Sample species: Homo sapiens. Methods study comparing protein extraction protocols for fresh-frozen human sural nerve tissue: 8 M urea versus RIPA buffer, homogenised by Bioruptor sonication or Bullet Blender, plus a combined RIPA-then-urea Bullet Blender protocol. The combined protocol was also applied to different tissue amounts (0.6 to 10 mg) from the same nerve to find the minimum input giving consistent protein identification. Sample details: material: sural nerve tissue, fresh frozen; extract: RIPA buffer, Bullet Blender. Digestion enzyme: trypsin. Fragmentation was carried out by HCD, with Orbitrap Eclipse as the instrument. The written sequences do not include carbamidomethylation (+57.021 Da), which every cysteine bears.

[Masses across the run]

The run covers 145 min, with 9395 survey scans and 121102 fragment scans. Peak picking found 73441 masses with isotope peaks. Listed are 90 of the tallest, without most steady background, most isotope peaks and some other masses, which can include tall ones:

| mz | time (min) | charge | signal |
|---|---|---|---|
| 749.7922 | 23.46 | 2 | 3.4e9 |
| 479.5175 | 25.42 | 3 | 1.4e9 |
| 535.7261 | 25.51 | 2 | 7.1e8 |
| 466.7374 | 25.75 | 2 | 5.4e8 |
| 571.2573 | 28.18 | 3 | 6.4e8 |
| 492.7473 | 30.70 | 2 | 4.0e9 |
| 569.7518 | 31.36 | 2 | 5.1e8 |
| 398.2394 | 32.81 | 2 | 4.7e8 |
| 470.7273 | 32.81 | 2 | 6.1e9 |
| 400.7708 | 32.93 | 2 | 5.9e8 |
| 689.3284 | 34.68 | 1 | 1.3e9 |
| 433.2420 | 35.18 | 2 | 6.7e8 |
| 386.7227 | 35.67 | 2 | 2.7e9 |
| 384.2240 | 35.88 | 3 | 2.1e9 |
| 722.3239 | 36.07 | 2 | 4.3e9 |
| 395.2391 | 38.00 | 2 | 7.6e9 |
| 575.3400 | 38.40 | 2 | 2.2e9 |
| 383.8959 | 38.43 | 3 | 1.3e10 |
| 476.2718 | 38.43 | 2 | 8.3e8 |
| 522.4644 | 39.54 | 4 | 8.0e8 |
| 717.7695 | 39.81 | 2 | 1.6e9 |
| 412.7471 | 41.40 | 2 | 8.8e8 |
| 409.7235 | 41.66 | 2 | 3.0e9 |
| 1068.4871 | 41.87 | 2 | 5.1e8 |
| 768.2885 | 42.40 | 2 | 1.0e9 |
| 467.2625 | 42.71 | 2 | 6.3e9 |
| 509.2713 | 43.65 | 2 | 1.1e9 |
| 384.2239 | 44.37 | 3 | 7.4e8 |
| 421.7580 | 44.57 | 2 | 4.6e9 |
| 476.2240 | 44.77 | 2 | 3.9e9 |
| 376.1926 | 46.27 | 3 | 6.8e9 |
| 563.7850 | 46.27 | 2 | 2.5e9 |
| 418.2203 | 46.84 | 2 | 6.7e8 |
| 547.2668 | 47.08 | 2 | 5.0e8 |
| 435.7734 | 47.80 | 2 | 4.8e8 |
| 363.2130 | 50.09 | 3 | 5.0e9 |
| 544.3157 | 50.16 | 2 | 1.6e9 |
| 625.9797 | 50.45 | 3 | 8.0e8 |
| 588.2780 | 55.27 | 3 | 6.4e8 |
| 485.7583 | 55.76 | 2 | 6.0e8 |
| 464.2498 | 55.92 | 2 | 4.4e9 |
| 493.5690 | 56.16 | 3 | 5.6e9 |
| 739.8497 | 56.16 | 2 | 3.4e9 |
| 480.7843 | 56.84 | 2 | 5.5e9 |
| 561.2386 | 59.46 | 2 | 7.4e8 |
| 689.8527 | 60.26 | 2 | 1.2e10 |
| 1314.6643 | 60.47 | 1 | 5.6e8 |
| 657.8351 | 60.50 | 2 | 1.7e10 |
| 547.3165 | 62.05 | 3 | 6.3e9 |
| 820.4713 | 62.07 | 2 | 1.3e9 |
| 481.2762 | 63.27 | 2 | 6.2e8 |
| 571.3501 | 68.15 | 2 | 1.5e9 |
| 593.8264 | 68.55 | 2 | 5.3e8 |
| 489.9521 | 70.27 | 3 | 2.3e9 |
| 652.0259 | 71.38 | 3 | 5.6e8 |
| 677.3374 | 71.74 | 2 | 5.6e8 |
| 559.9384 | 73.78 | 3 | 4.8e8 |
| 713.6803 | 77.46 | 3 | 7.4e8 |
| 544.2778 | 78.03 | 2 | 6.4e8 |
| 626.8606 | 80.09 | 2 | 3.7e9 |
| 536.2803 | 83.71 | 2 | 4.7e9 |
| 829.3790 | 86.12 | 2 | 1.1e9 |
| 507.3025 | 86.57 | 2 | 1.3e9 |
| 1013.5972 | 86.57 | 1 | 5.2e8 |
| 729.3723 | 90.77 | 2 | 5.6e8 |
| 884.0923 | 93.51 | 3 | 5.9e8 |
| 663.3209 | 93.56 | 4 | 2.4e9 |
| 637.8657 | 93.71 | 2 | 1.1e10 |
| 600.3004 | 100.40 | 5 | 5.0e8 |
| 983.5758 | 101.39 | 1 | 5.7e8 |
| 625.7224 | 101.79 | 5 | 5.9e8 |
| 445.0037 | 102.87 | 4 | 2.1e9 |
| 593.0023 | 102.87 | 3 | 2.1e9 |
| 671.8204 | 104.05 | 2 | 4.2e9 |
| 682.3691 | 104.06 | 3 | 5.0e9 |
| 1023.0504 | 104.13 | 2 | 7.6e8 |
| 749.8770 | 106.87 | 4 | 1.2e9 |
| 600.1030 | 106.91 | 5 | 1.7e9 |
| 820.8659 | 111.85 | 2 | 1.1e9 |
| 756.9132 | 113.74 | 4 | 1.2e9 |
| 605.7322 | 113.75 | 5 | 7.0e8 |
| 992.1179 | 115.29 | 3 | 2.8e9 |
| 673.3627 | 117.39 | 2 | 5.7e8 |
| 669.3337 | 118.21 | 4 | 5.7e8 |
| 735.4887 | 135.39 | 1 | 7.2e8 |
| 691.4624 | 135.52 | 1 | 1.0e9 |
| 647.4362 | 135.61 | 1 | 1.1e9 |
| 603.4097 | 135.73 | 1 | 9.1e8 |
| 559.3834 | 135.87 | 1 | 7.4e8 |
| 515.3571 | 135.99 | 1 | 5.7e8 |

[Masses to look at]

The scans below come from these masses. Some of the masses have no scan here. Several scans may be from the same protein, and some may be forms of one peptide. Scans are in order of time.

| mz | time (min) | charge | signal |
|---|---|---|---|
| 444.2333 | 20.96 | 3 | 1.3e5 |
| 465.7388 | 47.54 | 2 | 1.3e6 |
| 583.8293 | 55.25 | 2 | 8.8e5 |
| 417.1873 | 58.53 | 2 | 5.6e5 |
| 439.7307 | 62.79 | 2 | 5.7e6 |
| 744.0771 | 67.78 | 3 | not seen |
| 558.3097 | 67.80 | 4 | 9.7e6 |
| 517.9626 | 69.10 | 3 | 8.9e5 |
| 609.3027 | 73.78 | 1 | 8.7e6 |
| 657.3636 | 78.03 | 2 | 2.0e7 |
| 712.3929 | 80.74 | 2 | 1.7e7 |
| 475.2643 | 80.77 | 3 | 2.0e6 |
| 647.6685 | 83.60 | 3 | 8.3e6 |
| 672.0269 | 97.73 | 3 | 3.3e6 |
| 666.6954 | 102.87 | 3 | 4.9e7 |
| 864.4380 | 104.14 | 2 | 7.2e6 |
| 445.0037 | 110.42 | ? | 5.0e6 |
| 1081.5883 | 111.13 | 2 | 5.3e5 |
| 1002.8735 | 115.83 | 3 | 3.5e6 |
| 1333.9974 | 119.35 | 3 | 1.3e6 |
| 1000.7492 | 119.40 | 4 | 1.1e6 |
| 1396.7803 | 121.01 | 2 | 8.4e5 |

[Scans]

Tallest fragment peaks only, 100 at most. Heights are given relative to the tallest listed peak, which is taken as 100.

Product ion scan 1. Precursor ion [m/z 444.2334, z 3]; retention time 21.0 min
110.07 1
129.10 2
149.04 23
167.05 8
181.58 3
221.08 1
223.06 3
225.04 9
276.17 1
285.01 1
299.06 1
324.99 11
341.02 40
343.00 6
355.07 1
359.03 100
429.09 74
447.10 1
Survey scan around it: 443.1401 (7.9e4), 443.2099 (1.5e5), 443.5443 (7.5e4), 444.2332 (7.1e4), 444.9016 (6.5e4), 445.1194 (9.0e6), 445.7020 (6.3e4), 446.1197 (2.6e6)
Peak labels: 276.17 -> y(2) +TR, 110.07 -> immonium H
Leading candidate: RHVPYSVSETR
Conf.: about even, 60%
From: Protein canopy homolog 4 (CNPY4, Q8N129), if the peptide is right

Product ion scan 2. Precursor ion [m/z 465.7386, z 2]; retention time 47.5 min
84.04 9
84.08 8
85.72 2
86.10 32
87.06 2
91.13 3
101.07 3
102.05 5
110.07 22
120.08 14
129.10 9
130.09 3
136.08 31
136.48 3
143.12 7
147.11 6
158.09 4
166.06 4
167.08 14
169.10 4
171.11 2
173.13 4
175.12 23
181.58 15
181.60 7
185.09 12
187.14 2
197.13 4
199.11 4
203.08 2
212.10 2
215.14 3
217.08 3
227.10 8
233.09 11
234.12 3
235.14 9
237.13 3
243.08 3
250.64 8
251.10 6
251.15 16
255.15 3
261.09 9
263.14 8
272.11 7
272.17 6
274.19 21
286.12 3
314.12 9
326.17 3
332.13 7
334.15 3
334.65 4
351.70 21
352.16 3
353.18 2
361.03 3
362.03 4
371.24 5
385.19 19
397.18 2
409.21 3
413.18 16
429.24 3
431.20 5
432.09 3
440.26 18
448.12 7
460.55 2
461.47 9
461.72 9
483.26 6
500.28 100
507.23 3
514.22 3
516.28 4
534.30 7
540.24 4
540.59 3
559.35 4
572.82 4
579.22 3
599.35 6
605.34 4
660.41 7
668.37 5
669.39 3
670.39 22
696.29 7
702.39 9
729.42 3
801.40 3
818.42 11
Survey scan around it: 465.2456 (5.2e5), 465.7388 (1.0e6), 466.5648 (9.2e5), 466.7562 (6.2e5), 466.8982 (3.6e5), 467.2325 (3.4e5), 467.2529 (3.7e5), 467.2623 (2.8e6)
Peak labels: 175.12 -> y(1) +R, 274.19 -> y(2) +V, 500.28 -> y(4) +PE, 250.64 -> y(4)++, 599.35 -> y(5) +V, 670.39 -> y(6) +A, 261.09 -> b(2) +EM, 332.13 -> b(3) +A, 431.20 -> b(4) +V, 158.09 -> y(1)-NH3, 483.26 -> y(4)-NH3, 243.08 -> b(2)-H2O, 314.12 -> b(3)-H2O, 413.18 -> b(4)-H2O, 102.05 -> a(1), 233.09 -> a(2), 84.04 -> immonium E-H2O
Leading candidate: EMAVPEVR
Conf.: almost certain, 98%
From: Periaxin (PRX, Q9BXM0)

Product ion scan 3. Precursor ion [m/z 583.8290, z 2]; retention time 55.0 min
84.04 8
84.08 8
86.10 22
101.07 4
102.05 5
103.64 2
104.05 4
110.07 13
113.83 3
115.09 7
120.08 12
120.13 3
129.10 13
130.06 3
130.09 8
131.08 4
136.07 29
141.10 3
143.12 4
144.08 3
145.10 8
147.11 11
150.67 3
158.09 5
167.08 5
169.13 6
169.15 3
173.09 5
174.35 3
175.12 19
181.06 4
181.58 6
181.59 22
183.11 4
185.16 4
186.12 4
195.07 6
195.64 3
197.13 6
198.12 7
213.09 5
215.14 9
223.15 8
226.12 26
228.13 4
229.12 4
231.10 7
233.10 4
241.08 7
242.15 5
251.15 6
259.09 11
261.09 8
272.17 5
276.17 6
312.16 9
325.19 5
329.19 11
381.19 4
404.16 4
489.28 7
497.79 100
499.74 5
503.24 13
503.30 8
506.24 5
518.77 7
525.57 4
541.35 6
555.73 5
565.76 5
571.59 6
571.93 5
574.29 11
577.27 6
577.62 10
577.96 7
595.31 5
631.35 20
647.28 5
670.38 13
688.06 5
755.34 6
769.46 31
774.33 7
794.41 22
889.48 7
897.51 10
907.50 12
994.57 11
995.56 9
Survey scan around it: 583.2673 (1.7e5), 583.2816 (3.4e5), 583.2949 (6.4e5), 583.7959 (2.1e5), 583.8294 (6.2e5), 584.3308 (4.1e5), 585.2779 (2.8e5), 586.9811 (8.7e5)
Peak labels: 175.12 -> y(1) +R, 272.17 -> y(2) +P, 329.19 -> y(3) +G, 541.35 -> y(5) +LV, 670.38 -> y(6) +E, 769.46 -> y(7) +V, 897.51 -> y(8) +Q, 994.57 -> y(9) +P, 497.79 -> y(9)++, 173.09 -> b(2) +TA, 158.09 -> y(1)-NH3, 312.16 -> y(3)-NH3, 489.28 -> y(9)-NH3++, 145.10 -> a(2), 242.15 -> a(3), 325.19 -> int(PQV), 84.04 -> immonium E-H2O, 86.10 -> immonium L/I, 101.07 -> immonium Q, 102.05 -> immonium E
Leading candidate: TAPQVELVGPR
Conf.: almost certain, 99%
From: Periaxin (PRX, Q9BXM0)

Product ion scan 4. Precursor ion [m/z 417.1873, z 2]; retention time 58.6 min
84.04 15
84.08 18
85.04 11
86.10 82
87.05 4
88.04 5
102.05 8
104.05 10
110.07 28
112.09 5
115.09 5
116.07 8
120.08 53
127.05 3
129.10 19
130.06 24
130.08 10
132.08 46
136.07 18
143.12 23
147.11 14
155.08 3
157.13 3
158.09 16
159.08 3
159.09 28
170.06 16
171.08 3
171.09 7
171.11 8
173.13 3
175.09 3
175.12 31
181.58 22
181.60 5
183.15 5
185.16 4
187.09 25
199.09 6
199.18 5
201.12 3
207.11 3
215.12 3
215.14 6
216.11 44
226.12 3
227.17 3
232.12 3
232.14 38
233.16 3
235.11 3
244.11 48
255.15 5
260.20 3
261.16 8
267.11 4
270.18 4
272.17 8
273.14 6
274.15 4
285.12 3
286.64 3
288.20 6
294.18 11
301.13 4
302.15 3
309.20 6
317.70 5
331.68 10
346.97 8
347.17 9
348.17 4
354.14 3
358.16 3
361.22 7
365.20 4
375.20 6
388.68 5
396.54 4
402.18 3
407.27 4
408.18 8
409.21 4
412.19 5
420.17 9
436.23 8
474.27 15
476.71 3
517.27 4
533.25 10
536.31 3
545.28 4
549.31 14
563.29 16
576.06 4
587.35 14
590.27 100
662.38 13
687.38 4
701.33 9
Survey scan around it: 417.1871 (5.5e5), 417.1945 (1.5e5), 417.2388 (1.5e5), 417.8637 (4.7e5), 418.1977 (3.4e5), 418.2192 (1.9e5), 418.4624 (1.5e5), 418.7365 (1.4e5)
Peak labels: 175.12 -> y(1) +R, 232.14 -> y(2) +G, 347.17 -> y(3) +D, 533.25 -> y(4) +W, 590.27 -> y(5) +G, 388.68 -> y(6)++ +W, 244.11 -> b(2) +GW, 301.13 -> b(3) +G, 158.09 -> y(1)-NH3, 215.12 -> y(2)-NH3, 216.11 -> a(2), 408.18 -> precursor-H2O++, 88.04 -> immonium D, 112.09 -> immonium R-NH3, 159.09 -> immonium W
Leading candidate: GWGWDGR
Conf.: almost certain, 99%
From: Periaxin (PRX, Q9BXM0)
Probably mixed in: NLHALILVNNK/3 at m/z 416.92, with 147.11 -> y(1), 375.20 -> y(3), 436.23 -> b(4), 474.27 -> y(4), 549.31 -> b(5), 587.35 -> y(5)

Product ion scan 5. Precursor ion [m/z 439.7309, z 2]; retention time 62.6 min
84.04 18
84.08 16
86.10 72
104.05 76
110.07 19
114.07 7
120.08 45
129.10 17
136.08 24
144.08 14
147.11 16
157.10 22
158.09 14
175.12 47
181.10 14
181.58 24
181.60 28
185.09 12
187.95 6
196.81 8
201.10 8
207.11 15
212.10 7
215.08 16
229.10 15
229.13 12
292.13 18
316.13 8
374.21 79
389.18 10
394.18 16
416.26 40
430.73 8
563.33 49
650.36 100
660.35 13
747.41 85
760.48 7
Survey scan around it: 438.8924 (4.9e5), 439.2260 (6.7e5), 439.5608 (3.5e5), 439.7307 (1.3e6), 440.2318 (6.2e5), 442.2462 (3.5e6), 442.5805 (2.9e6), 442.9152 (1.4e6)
Peak labels: 175.12 -> y(1) +R, 416.26 -> y(4) +GLA, 563.33 -> y(5) +F, 650.36 -> y(6) +S, 747.41 -> y(7) +P, 374.21 -> y(7)++, 229.10 -> b(2) +MP, 316.13 -> b(3) +S, 158.09 -> y(1)-NH3, 229.13 -> y(2)-NH3, 201.10 -> a(2), 430.73 -> precursor-H2O++, 157.10 -> int(PS-CO), 185.09 -> int(PS), 292.13 -> int(SFG), 389.18 -> int(PSFG), 86.10 -> immonium L/I, 104.05 -> immonium M, 120.08 -> immonium F
Leading candidate: MPSFGLAR
Conf.: almost certain, 99%
From: Periaxin (PRX, Q9BXM0)

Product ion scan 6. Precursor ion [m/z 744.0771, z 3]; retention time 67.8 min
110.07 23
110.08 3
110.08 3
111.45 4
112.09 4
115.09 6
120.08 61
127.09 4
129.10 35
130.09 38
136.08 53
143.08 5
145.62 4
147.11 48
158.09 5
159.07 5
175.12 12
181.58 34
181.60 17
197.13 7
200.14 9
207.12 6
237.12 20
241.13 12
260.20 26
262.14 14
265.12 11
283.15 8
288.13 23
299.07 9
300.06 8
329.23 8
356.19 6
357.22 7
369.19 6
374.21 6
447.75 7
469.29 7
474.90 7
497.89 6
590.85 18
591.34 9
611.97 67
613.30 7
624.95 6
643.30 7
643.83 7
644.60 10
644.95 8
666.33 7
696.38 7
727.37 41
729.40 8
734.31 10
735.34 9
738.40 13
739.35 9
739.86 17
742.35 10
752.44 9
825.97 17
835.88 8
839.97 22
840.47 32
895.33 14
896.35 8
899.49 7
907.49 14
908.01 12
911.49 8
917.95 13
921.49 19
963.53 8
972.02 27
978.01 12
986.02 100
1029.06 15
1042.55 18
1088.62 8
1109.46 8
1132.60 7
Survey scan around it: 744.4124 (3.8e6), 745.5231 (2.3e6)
Peak labels: 147.11 -> y(1) +K, 260.20 -> y(2) +I, 752.44 -> y(14)++, 357.22 -> b(3) +RTV, 727.37 -> b(7), 840.47 -> b(8) +L, 911.49 -> b(9) +A, 590.85 -> b(11)++ +LR, 839.97 -> b(17)++, 921.49 -> b(18)++ +Y, 986.02 -> b(19)++ +E, 1042.55 -> b(20)++ +I, 129.10 -> y(1)-H2O, 130.09 -> y(1)-NH3, 1029.06 -> y(20)-NH3++, 241.13 -> b(2)-NH3, 329.23 -> a(3), 738.40 -> precursor-NH3+++, 112.09 -> immonium R-NH3, 136.08 -> immonium Y
Leading candidate: RTVPTGDLALRPGTVSGYEIK
Conf.: highly likely, 90%
From: Periaxin (PRX, Q9BXM0)

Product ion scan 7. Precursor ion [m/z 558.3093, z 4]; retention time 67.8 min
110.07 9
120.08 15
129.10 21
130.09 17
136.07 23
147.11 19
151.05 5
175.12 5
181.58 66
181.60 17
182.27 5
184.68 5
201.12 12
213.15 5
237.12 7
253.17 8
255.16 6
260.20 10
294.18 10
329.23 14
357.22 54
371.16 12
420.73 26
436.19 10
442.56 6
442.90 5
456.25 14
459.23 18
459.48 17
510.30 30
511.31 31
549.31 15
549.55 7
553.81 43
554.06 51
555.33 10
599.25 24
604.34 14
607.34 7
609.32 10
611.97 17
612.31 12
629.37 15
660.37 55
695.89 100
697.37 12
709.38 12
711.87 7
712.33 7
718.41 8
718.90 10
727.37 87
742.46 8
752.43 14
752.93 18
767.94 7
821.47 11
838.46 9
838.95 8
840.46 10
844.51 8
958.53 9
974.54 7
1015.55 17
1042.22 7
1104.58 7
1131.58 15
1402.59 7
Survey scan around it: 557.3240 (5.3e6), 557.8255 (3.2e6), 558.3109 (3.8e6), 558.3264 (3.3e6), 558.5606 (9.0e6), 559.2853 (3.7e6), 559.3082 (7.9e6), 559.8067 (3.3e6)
Same neutral mass as scan 6, in a different charge state and at about the same time. The peaks in common include scan 6's b(3), b(7), b(8), y(1), y(2) and y(14)++.
Peak labels: 147.11 -> y(1) +K, 260.20 -> y(2) +I, 609.32 -> y(5) +GYE, 660.37 -> y(12)++, 695.89 -> y(13)++ +A, 752.43 -> y(14)++ +L, 838.46 -> y(16)++ +GD, 357.22 -> b(3) +RTV, 555.33 -> b(5) +PT, 727.37 -> b(7) +GD, 840.46 -> b(8) +L, 420.73 -> b(8)++, 456.25 -> b(9)++ +A, 718.41 -> b(14)++, 767.94 -> b(15)++ +V, 129.10 -> y(1)-H2O, 130.09 -> y(1)-NH3, 329.23 -> a(3), 553.81 -> precursor-H2O++++, 554.06 -> precursor-NH3++++, 201.12 -> int(TV), 371.16 -> int(PTGD), 136.07 -> immonium Y, 718.90 -> b(14)++ isotope, 752.93 -> y(14)++ isotope
Leading candidate: RTVPTGDLALRPGTVSGYEIK
Conf.: almost certain, 99%
From: Periaxin (PRX, Q9BXM0)
Probably mixed in: VGDTLNLNLR/2 at m/z 557.81, with 175.12 -> y(1), 629.37 -> y(5), 742.46 -> y(6), 958.53 -> y(8), 1015.55 -> y(9)

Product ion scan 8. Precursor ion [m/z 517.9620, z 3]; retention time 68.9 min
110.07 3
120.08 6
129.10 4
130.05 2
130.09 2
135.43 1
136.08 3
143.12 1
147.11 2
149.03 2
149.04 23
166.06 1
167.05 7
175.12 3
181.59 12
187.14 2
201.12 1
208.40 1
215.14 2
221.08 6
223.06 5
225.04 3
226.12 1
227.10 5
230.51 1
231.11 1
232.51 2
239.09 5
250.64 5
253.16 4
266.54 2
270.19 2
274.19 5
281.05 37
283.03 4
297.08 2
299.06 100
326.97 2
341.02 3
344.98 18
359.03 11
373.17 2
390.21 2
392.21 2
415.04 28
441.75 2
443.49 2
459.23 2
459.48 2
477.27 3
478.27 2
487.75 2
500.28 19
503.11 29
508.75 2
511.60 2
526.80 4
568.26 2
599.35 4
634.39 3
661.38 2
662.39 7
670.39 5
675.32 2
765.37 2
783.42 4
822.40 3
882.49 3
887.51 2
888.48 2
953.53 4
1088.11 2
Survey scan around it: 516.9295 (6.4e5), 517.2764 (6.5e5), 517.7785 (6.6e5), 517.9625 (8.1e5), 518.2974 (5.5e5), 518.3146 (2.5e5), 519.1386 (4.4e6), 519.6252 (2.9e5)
Peak labels: 175.12 -> y(1) +R, 274.19 -> y(2) +V, 500.28 -> y(4) +PE, 250.64 -> y(4)++, 599.35 -> y(5) +V, 670.39 -> y(6) +A, 783.42 -> b(7), 392.21 -> b(7)++, 882.49 -> b(8) +V, 441.75 -> b(8)++, 953.53 -> b(9) +A, 477.27 -> b(9)++, 526.80 -> b(10)++ +V
Leading candidate: KLPEVSEVAVPEVR
Conf.: more likely than not, 75%
From: Periaxin (PRX, Q9BXM0), if the peptide is right

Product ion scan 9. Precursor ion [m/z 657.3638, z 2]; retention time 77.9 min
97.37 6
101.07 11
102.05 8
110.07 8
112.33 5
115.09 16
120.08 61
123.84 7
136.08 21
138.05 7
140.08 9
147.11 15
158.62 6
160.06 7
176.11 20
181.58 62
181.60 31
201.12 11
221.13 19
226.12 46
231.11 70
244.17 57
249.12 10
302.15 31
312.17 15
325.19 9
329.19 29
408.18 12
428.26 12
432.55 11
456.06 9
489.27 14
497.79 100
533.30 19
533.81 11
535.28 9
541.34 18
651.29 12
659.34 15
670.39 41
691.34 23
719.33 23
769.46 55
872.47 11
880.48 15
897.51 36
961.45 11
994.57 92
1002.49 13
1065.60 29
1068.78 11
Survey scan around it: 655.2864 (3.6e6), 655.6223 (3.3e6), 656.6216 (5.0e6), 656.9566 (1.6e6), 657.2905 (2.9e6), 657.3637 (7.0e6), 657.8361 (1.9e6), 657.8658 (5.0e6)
Relative to scan 3, the neutral mass is about 147.07 Da heavier. Shared peaks include that scan's y(3), y(5), y(6), y(7), y(8), y(9) and y(9)++.
Peak labels: 329.19 -> y(3) +GPR, 428.26 -> y(4) +V, 541.34 -> y(5) +L, 670.39 -> y(6) +E, 769.46 -> y(7) +V, 897.51 -> y(8) +Q, 994.57 -> y(9) +P, 497.79 -> y(9)++, 1065.60 -> y(10) +A, 533.30 -> y(10)++, 249.12 -> b(2) +FT, 312.17 -> y(3)-NH3, 489.27 -> y(9)-NH3++, 231.11 -> b(2)-H2O, 302.15 -> b(3)-H2O, 221.13 -> a(2), 226.12 -> int(PQ), 325.19 -> int(PQV), 101.07 -> immonium Q, 102.05 -> immonium E, 120.08 -> immonium F
Leading candidate: FTAPQVELVGPR
Conf.: almost certain, 99%
From: Periaxin (PRX, Q9BXM0)

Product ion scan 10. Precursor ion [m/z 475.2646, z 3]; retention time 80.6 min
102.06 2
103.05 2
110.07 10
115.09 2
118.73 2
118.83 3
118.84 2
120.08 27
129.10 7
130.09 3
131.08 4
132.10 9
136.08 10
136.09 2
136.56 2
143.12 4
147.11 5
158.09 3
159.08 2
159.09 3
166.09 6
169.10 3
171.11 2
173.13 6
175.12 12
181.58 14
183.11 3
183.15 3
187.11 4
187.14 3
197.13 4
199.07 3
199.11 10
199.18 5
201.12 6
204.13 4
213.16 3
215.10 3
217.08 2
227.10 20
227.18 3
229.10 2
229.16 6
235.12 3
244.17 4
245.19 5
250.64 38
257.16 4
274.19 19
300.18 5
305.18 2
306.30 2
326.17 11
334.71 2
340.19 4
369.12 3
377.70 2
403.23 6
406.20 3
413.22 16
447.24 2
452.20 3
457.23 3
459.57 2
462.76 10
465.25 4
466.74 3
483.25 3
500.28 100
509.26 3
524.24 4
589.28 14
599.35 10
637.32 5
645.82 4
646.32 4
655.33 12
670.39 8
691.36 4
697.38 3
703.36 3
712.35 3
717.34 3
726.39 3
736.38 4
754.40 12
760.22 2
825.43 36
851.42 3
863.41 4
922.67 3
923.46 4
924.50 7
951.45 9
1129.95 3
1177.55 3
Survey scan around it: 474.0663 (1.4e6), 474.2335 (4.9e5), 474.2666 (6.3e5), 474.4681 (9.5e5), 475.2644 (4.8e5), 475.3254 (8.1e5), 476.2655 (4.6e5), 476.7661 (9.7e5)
Peak labels: 175.12 -> y(1) +R, 274.19 -> y(2) +V, 403.23 -> y(3) +E, 500.28 -> y(4) +P, 250.64 -> y(4)++, 599.35 -> y(5) +V, 300.18 -> y(5)++, 670.39 -> y(6) +A, 340.19 -> b(3) +LPE, 655.33 -> b(6) +VSE, 754.40 -> b(7) +V, 825.43 -> b(8) +A, 924.50 -> b(9) +V, 158.09 -> y(1)-NH3, 257.16 -> y(2)-NH3, 483.25 -> y(4)-NH3, 637.32 -> b(6)-H2O, 736.38 -> b(7)-H2O, 183.15 -> a(2), 143.12 -> int(VA-CO), 169.10 -> int(VS-H2O), 171.11 -> int(VA), 187.11 -> int(VS), 197.13 -> int(VP), 199.07 -> int(SE-H2O), 199.11 -> int(PE-CO), 217.08 -> int(SE), 227.10 -> int(PE), 326.17 -> int(PEV), 102.06 -> immonium E
Leading candidate: LPEVSEVAVPEVR
Conf.: almost certain, 99%
From: Periaxin (PRX, Q9BXM0)

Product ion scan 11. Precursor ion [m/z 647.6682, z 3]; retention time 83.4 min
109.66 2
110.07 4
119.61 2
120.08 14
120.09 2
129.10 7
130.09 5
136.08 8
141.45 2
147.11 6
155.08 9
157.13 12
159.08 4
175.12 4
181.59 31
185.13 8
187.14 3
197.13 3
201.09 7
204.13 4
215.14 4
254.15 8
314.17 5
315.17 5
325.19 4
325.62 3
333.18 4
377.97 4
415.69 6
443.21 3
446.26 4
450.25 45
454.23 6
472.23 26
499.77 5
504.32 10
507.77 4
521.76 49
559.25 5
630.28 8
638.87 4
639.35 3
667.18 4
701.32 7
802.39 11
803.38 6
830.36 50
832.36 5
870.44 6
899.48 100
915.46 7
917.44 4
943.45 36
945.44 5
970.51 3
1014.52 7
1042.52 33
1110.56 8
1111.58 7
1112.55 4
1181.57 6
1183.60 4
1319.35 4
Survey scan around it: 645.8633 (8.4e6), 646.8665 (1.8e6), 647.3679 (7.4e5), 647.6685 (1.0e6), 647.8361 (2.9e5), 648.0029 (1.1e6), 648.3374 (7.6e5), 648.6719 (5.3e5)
Peak labels: 147.11 -> y(1) +K, 204.13 -> y(2) +G, 333.18 -> y(3) +E, 899.48 -> y(9), 450.25 -> y(9)++, 559.25 -> b(5), 630.28 -> b(6) +A, 701.32 -> b(7) +A, 830.36 -> b(8) +E, 415.69 -> b(8)++, 943.45 -> b(9) +L, 472.23 -> b(9)++, 1042.52 -> b(10) +V, 521.76 -> b(10)++, 129.10 -> y(1)-H2O, 130.09 -> y(1)-NH3, 315.17 -> y(3)-H2O, 915.46 -> a(9), 1014.52 -> a(10), 155.08 -> int(PG), 197.13 -> int(VP), 201.09 -> int(EA), 254.15 -> int(VPG), 314.17 -> int(AEL), 325.19 -> int(PGVA), 443.21 -> int(AELE), 454.23 -> int(PGVAE)
Leading candidate: GRDTEAAELVPGVAELEGK
Conf.: almost certain, 99%
From: Periaxin (PRX, Q9BXM0)

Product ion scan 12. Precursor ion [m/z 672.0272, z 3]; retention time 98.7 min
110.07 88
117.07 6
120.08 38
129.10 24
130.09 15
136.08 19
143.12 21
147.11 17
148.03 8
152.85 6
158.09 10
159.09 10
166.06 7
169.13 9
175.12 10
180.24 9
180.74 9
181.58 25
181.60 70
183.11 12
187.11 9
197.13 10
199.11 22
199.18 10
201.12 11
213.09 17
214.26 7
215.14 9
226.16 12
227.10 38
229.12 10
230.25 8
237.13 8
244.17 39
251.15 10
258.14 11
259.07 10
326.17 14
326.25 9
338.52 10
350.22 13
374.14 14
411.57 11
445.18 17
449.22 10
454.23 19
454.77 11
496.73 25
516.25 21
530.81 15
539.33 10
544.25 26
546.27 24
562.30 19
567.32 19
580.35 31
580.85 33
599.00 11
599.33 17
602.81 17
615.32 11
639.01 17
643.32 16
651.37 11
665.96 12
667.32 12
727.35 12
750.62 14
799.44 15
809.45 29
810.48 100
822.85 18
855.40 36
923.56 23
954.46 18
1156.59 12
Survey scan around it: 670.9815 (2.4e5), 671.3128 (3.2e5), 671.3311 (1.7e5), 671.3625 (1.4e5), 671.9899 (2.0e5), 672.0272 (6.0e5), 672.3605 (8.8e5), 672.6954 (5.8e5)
Peak labels: 147.11 -> y(1) +K, 244.17 -> y(2) +P, 810.48 -> y(7), 923.56 -> y(8) +L, 530.81 -> y(9)++ +H, 580.35 -> y(10)++ +V, 639.01 -> y(17)+++, 197.13 -> b(2) +VP, 326.17 -> b(3) +E, 544.25 -> b(5) +M(+15.99)A, 643.32 -> b(6) +V, 855.40 -> b(8) +PD, 954.46 -> b(9) +V, 546.27 -> b(10)++ +H, 602.81 -> b(11)++ +L, 129.10 -> y(1)-H2O, 130.09 -> y(1)-NH3, 226.16 -> y(2)-H2O, 169.13 -> a(2), 516.25 -> a(5), 615.32 -> a(6), 350.22 -> int(VHL), 374.14 -> int(PEM(+15.99)), 449.22 -> int(PDVH), 454.23 -> int(PEVQ), 567.32 -> int(PEVQL), 110.07 -> immonium H, 580.85 -> y(10)++ isotope
Leading candidate: VPEM(+15.99)AVPDVHLPEVQLPK
Conf.: almost certain, 98%
From: Periaxin (PRX, Q9BXM0)

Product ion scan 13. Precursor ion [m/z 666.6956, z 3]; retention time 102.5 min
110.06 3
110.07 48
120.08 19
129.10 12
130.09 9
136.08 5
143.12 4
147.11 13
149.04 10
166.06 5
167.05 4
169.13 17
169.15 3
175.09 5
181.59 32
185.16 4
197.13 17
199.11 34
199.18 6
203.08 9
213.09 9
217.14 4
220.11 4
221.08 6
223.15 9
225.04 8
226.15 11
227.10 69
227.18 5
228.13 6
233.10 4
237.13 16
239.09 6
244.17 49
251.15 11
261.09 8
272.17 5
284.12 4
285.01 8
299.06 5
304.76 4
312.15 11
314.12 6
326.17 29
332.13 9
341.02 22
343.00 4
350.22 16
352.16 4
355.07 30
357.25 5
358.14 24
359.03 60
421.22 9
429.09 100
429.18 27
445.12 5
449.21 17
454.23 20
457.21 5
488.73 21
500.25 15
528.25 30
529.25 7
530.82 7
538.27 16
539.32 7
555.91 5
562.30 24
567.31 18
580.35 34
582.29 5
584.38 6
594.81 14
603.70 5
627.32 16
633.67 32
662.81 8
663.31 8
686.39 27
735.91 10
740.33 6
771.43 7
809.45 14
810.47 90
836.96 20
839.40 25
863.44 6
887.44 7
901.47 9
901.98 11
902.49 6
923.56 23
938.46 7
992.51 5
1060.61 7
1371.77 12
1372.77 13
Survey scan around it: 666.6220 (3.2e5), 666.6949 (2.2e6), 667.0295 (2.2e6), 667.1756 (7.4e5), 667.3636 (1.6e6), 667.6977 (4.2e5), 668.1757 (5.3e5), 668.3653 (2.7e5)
Against scan 12, this peptide measures about 15.99 Da lighter. Recurring here: that scan's b(2), b(3), y(1), y(2), y(7), y(8), y(9)++ and y(10)++. Shifted by that mass, divided by the ion's charge: that scan's b(5) to 528.25, b(6) to 627.32, b(8) to 839.40, b(9) to 938.46, b(10)++ to 538.27.
Peak labels: 147.11 -> y(1) +K, 244.17 -> y(2) +P, 357.25 -> y(3) +L, 584.38 -> y(5) +VQ, 810.47 -> y(7) +PE, 923.56 -> y(8) +L, 1060.61 -> y(9) +H, 530.82 -> y(9)++, 580.35 -> y(10)++ +V, 1371.77 -> y(12) +PD, 686.39 -> y(12)++, 735.91 -> y(13)++ +V, 771.43 -> y(14)++ +A, 836.96 -> y(15)++ +M, 901.47 -> y(16)++ +E, 633.67 -> y(17)+++ +P, 197.13 -> b(2) +VP, 326.17 -> b(3) +E, 457.21 -> b(4) +M, 528.25 -> b(5) +A, 627.32 -> b(6) +V, 839.40 -> b(8) +PD, 938.46 -> b(9) +V, 538.27 -> b(10)++ +H, 594.81 -> b(11)++ +L, 129.10 -> y(1)-H2O, 130.09 -> y(1)-NH3, 226.15 -> y(2)-H2O, 169.13 -> a(2), 500.25 -> a(5), 312.15 -> int(VPD), 314.12 -> int(EMA-H2O), 332.13 -> int(EMA), 350.22 -> int(VHL), 352.16 -> int(DVH), 358.14 -> int(PEM), 429.18 -> int(PEMA), 449.21 -> int(PDVH), 454.23 -> int(PEVQ), 562.30 -> int(PDVHL), 567.31 -> int(PEVQL), 110.07 -> immonium H, 901.98 -> y(16)++ isotope, 1372.77 -> y(12) isotope
Leading candidate: VPEMAVPDVHLPEVQLPK
Conf.: almost certain, 99%
From: Periaxin (PRX, Q9BXM0)

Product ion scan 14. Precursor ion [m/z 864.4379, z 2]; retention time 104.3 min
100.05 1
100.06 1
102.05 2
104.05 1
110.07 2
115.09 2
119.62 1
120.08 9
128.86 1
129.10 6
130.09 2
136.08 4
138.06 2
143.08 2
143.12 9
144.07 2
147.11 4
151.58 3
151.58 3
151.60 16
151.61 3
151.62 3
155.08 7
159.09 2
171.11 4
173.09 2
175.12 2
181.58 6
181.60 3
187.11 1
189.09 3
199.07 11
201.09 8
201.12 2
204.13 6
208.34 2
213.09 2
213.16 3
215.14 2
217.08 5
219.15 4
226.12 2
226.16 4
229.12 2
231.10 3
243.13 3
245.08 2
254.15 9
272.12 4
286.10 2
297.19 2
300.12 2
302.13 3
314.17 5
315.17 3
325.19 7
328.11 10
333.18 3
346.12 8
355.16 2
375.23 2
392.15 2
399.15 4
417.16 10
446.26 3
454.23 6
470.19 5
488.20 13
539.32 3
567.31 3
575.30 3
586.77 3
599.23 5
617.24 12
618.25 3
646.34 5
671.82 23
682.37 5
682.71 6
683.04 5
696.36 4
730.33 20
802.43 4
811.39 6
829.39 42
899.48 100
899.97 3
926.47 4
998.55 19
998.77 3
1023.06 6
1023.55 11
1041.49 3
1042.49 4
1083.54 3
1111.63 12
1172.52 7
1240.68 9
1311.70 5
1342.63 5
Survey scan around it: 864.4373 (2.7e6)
Against scan 11, the neutral mass is about 213.12 Da lighter. Shared peaks include that scan's y(1), y(2), y(3) and y(9). Moved by the same mass: scan 11's b(5) to 346.12 (b(3) here), b(6) to 417.16 (b(4) here), b(7) to 488.20 (b(5) here), b(8) to 617.24 (b(6) here), b(9) to 730.33 (b(7) here).
Peak labels: 147.11 -> y(1) +K, 204.13 -> y(2) +G, 333.18 -> y(3) +E, 446.26 -> y(4) +L, 575.30 -> y(5) +E, 646.34 -> y(6) +A, 802.43 -> y(8) +GV, 899.48 -> y(9) +P, 998.55 -> y(10) +V, 1111.63 -> y(11) +L, 1240.68 -> y(12) +E, 1311.70 -> y(13) +A, 217.08 -> b(2) +DT, 346.12 -> b(3) +E, 417.16 -> b(4) +A, 488.20 -> b(5) +A, 617.24 -> b(6) +E, 730.33 -> b(7) +L, 829.39 -> b(8) +V, 129.10 -> y(1)-H2O, 130.09 -> y(1)-NH3, 187.11 -> y(2)-NH3, 315.17 -> y(3)-H2O, 199.07 -> b(2)-H2O, 328.11 -> b(3)-H2O, 399.15 -> b(4)-H2O, 470.19 -> b(5)-H2O, 599.23 -> b(6)-H2O, 189.09 -> a(2), 115.09 -> int(AA-CO), 143.08 -> int(AA), 143.12 -> int(VA-CO), 155.08 -> int(PG), 171.11 -> int(VA), 173.09 -> int(EA-CO), 201.09 -> int(EA), 213.09 -> int(TE-H2O), 213.16 -> int(LV), 215.14 -> int(EL-CO), 231.10 -> int(TE), 243.13 -> int(EL), 254.15 -> int(VPG), 272.12 -> int(EAA), 302.13 -> int(TEA), 314.17 -> int(AEL), 325.19 -> int(PGVA), 454.23 -> int(PGVAE), 567.31 -> int(PGVAEL), 102.05 -> immonium E
Leading candidate: DTEAAELVPGVAELEGK
Conf.: almost certain, 99%
From: Periaxin (PRX, Q9BXM0)

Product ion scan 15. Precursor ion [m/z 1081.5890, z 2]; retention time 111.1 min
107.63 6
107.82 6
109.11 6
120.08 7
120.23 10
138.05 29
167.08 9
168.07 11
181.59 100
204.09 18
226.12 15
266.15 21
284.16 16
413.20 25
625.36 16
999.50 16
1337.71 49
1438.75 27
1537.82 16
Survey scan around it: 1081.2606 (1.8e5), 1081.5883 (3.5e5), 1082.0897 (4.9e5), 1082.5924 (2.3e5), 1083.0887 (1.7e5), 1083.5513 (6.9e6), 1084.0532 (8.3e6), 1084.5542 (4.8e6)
Peak labels: 999.50 -> y(9), 1337.71 -> y(12) +PQL, 1438.75 -> y(13) +T, 1537.82 -> y(14) +V, 284.16 -> b(3) +VPS, 625.36 -> b(6) +VEI, 266.15 -> b(3)-H2O, 413.20 -> int(PSVE)
Leading candidate: VPSVEIVTPQLPAVEIEEGR
Conf.: highly likely, 90%
From: Periaxin (PRX, Q9BXM0)

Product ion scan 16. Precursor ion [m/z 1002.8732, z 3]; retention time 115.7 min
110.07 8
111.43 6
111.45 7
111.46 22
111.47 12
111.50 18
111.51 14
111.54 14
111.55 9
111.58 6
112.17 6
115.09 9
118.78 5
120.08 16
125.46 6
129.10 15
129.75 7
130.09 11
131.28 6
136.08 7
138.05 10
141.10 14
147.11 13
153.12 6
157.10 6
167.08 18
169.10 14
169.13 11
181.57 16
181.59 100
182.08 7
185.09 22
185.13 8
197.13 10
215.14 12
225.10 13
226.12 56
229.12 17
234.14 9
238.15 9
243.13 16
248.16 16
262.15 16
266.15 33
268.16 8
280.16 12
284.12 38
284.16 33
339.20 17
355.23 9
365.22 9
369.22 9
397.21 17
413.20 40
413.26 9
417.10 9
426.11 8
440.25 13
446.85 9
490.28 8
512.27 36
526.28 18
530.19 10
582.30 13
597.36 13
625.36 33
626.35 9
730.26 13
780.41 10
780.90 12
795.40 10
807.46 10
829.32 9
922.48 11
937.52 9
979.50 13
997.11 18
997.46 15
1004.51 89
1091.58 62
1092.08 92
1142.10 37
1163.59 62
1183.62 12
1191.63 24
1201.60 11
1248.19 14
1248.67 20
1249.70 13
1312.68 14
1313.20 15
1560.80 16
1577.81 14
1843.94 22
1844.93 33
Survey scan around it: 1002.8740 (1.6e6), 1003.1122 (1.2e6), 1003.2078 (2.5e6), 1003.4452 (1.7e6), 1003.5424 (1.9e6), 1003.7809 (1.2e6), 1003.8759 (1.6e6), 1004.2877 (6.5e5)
Against scan 15, this peptide measures about 844.43 Da heavier. Shared peaks include that scan's b(3) and b(6). Moved by the same mass: scan 15's y(9) to 1843.94 (y(16) here).
Peak labels: 147.11 -> y(1) +K, 248.16 -> y(2) +T, 490.28 -> y(4) +IE, 1843.94 -> y(16), 922.48 -> y(16)++, 1091.58 -> y(19)++ +PQL, 1142.10 -> y(20)++ +T, 1191.63 -> y(21)++ +V, 1248.19 -> y(22)++ +I, 1312.68 -> y(23)++ +E, 197.13 -> b(2) +VP, 284.16 -> b(3) +S, 512.27 -> b(5) +VE, 625.36 -> b(6) +I, 129.10 -> y(1)-H2O, 130.09 -> y(1)-NH3, 266.15 -> b(3)-H2O, 365.22 -> b(4)-H2O, 807.46 -> b(8)-H2O, 169.13 -> a(2), 597.36 -> a(6), 268.16 -> int(PAV), 339.20 -> int(PQL), 397.21 -> int(PAVE), 413.20 -> int(PSVE), 440.25 -> int(TPQL), 526.28 -> int(PSVEI), 1092.08 -> y(19)++ isotope, 1844.93 -> y(16) isotope
Leading candidate: VPSVEIVTPQLPAVEIEEGRLEMIETK
Conf.: highly likely, 90%
From: Periaxin (PRX, Q9BXM0)

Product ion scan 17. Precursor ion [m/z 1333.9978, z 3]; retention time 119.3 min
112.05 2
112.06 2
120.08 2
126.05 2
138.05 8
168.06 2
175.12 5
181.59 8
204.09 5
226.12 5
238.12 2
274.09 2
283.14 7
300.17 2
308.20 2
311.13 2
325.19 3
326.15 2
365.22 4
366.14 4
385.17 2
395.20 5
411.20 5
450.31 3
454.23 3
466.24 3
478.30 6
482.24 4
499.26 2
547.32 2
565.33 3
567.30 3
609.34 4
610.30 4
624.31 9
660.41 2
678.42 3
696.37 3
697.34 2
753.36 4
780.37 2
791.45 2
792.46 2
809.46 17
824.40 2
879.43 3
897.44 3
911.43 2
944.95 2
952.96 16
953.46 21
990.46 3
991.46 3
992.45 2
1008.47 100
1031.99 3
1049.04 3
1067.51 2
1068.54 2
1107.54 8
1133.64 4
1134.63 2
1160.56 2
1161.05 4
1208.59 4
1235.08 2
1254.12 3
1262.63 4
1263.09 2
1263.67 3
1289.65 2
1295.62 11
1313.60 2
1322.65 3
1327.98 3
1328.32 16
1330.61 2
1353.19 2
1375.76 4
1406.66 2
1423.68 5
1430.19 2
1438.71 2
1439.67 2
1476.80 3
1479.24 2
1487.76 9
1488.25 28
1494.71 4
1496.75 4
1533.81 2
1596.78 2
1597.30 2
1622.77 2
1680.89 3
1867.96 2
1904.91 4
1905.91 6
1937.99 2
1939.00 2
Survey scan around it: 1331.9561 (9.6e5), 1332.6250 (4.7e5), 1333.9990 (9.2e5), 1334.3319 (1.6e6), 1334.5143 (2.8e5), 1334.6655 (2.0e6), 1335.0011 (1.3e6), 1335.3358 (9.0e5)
Peak labels: 175.12 -> y(1) +R, 395.20 -> y(3) +GY, 466.24 -> y(4) +A, 624.31 -> y(6) +GT, 753.36 -> y(7) +E, 824.40 -> y(8) +A, 911.43 -> y(9) +S, 1008.47 -> y(10) +P, 1107.54 -> y(11) +V, 1208.59 -> y(12) +T, 1295.62 -> y(13) +S, 1423.68 -> y(14) +Q, 1494.71 -> y(15) +A, 1622.77 -> y(16) +Q, 1904.91 -> y(19) +PGQ, 952.96 -> y(19)++, 1031.99 -> y(21)++ +GT, 1067.51 -> y(22)++ +A, 1160.56 -> y(24)++ +GE, 326.15 -> b(3) +MPP, 609.34 -> b(6) +LGI, 696.37 -> b(7) +S, 809.46 -> b(8) +L, 1133.64 -> b(11) +PQV, 1375.76 -> b(13) +EL, 1476.80 -> b(14) +T, 1533.81 -> b(15) +G, 1680.89 -> b(16) +F, 1937.99 -> b(19) +GEA, 990.46 -> y(10)-H2O, 991.46 -> y(10)-NH3, 1406.66 -> y(14)-NH3, 791.45 -> b(8)-H2O, 1327.98 -> precursor-H2O+++, 1328.32 -> precursor-NH3+++, 226.12 -> int(PQ), 283.14 -> int(PGQ), 308.20 -> int(PPL), 325.19 -> int(PQV), 365.22 -> int(PPLG), 385.17 -> int(PSAE), 411.20 -> int(PGQQ), 454.23 -> int(PQVE), 478.30 -> int(PPLGI), 482.24 -> int(PGQQA), 565.33 -> int(PPLGIS), 610.30 -> int(PGQQAQ), 120.08 -> immonium F, 953.46 -> y(19)++ isotope, 1905.91 -> y(19) isotope, 1939.00 -> b(19) isotope
Leading candidate: MPPLGISLPQVELTGFGEAGTPGQQAQSTVPSAEGTAGYR
Conf.: almost certain, 99%
From: Periaxin (PRX, Q9BXM0)

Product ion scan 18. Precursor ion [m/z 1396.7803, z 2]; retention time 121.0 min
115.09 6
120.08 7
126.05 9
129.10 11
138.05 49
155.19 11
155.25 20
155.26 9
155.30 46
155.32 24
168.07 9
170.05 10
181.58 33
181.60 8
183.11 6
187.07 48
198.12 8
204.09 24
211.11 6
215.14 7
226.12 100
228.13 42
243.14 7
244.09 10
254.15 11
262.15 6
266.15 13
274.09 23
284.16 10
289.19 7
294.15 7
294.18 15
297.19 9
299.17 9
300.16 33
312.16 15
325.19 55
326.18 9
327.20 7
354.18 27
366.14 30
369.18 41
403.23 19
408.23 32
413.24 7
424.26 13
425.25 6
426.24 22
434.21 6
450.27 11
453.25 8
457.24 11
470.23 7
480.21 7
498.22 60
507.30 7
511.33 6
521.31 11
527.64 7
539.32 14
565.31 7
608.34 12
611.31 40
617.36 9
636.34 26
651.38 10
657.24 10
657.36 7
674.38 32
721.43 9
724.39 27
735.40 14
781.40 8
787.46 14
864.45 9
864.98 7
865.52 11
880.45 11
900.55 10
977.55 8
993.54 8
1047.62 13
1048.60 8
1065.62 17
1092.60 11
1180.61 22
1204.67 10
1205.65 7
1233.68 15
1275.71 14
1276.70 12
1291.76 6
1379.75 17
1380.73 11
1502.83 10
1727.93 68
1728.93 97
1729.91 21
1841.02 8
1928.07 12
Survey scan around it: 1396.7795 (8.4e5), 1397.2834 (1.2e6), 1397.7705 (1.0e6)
Peak labels: 294.18 -> y(2) +FK, 450.27 -> y(4) +GV, 636.34 -> y(6) +GE, 735.40 -> y(7) +V, 1204.67 -> y(12), 1275.71 -> y(13) +A, 1502.83 -> y(15) +QV, 1727.93 -> y(18) +PGA, 1841.02 -> y(19) +L, 1928.07 -> y(20) +S, 1233.68 -> y(25)++, 228.13 -> b(2) +VQ, 327.20 -> b(3) +V, 424.26 -> b(4) +P, 651.38 -> b(6) +QV, 865.52 -> b(8) +TL, 1065.62 -> b(10) +SL, 129.10 -> y(1)-H2O, 211.11 -> b(2)-NH3, 1047.62 -> b(10)-H2O, 1048.60 -> b(10)-NH3, 120.08 -> immonium F, 1728.93 -> y(18) isotope
Leading candidate: VQVPQVTLSLPGAQVAGGELLVGEGVFK
Conf.: almost certain, 99%
From: Periaxin (PRX, Q9BXM0)

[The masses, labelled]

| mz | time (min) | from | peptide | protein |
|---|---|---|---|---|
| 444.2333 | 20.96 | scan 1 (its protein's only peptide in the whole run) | RHVPYSVSETR (uncertain) | CNPY4, if the peptide is right (rests on one peptide) |
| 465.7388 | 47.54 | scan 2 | EMAVPEVR | PRX |
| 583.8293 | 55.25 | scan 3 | TAPQVELVGPR | PRX |
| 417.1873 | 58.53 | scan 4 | GWGWDGR | PRX |
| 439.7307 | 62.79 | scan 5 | MPSFGLAR | PRX |
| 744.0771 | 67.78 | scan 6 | RTVPTGDLALRPGTVSGYEIK | PRX |
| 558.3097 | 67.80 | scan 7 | RTVPTGDLALRPGTVSGYEIK | PRX |
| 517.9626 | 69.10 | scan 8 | KLPEVSEVAVPEVR (uncertain) | PRX, if the peptide is right |
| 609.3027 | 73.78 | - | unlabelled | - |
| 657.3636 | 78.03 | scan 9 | FTAPQVELVGPR | PRX |
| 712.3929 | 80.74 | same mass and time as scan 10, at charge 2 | LPEVSEVAVPEVR | PRX |
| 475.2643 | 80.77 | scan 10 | LPEVSEVAVPEVR | PRX |
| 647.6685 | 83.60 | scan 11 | GRDTEAAELVPGVAELEGK | PRX |
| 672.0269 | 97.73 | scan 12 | VPEM(+15.99)AVPDVHLPEVQLPK | PRX |
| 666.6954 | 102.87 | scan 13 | VPEMAVPDVHLPEVQLPK | PRX |
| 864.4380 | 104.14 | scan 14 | DTEAAELVPGVAELEGK | PRX |
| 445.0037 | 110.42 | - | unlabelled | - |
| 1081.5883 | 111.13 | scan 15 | VPSVEIVTPQLPAVEIEEGR | PRX |
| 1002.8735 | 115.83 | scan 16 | VPSVEIVTPQLPAVEIEEGRLEMIETK | PRX |
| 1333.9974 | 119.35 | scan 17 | MPPLGISLPQVELTGFGEAGTPGQQAQSTVPSAEGTAGYR | PRX |
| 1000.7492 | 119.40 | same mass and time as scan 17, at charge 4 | MPPLGISLPQVELTGFGEAGTPGQQAQSTVPSAEGTAGYR | PRX |
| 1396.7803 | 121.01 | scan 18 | VQVPQVTLSLPGAQVAGGELLVGEGVFK | PRX |

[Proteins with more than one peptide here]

- Scans 2, 3, 4, 5, 6, 7, 9, 10, 11, 12, 13, 14, 15, 16, 17 and 18: 14 peptides of Periaxin (PRX, Q9BXM0). These scans cover residues 98-118, 229-240, 483-490, 556-568, 608-625, 898-924, 1030-1055, 1063-1070 and 1145-1212 of its 1461 residues. Scan 8 may belong here too.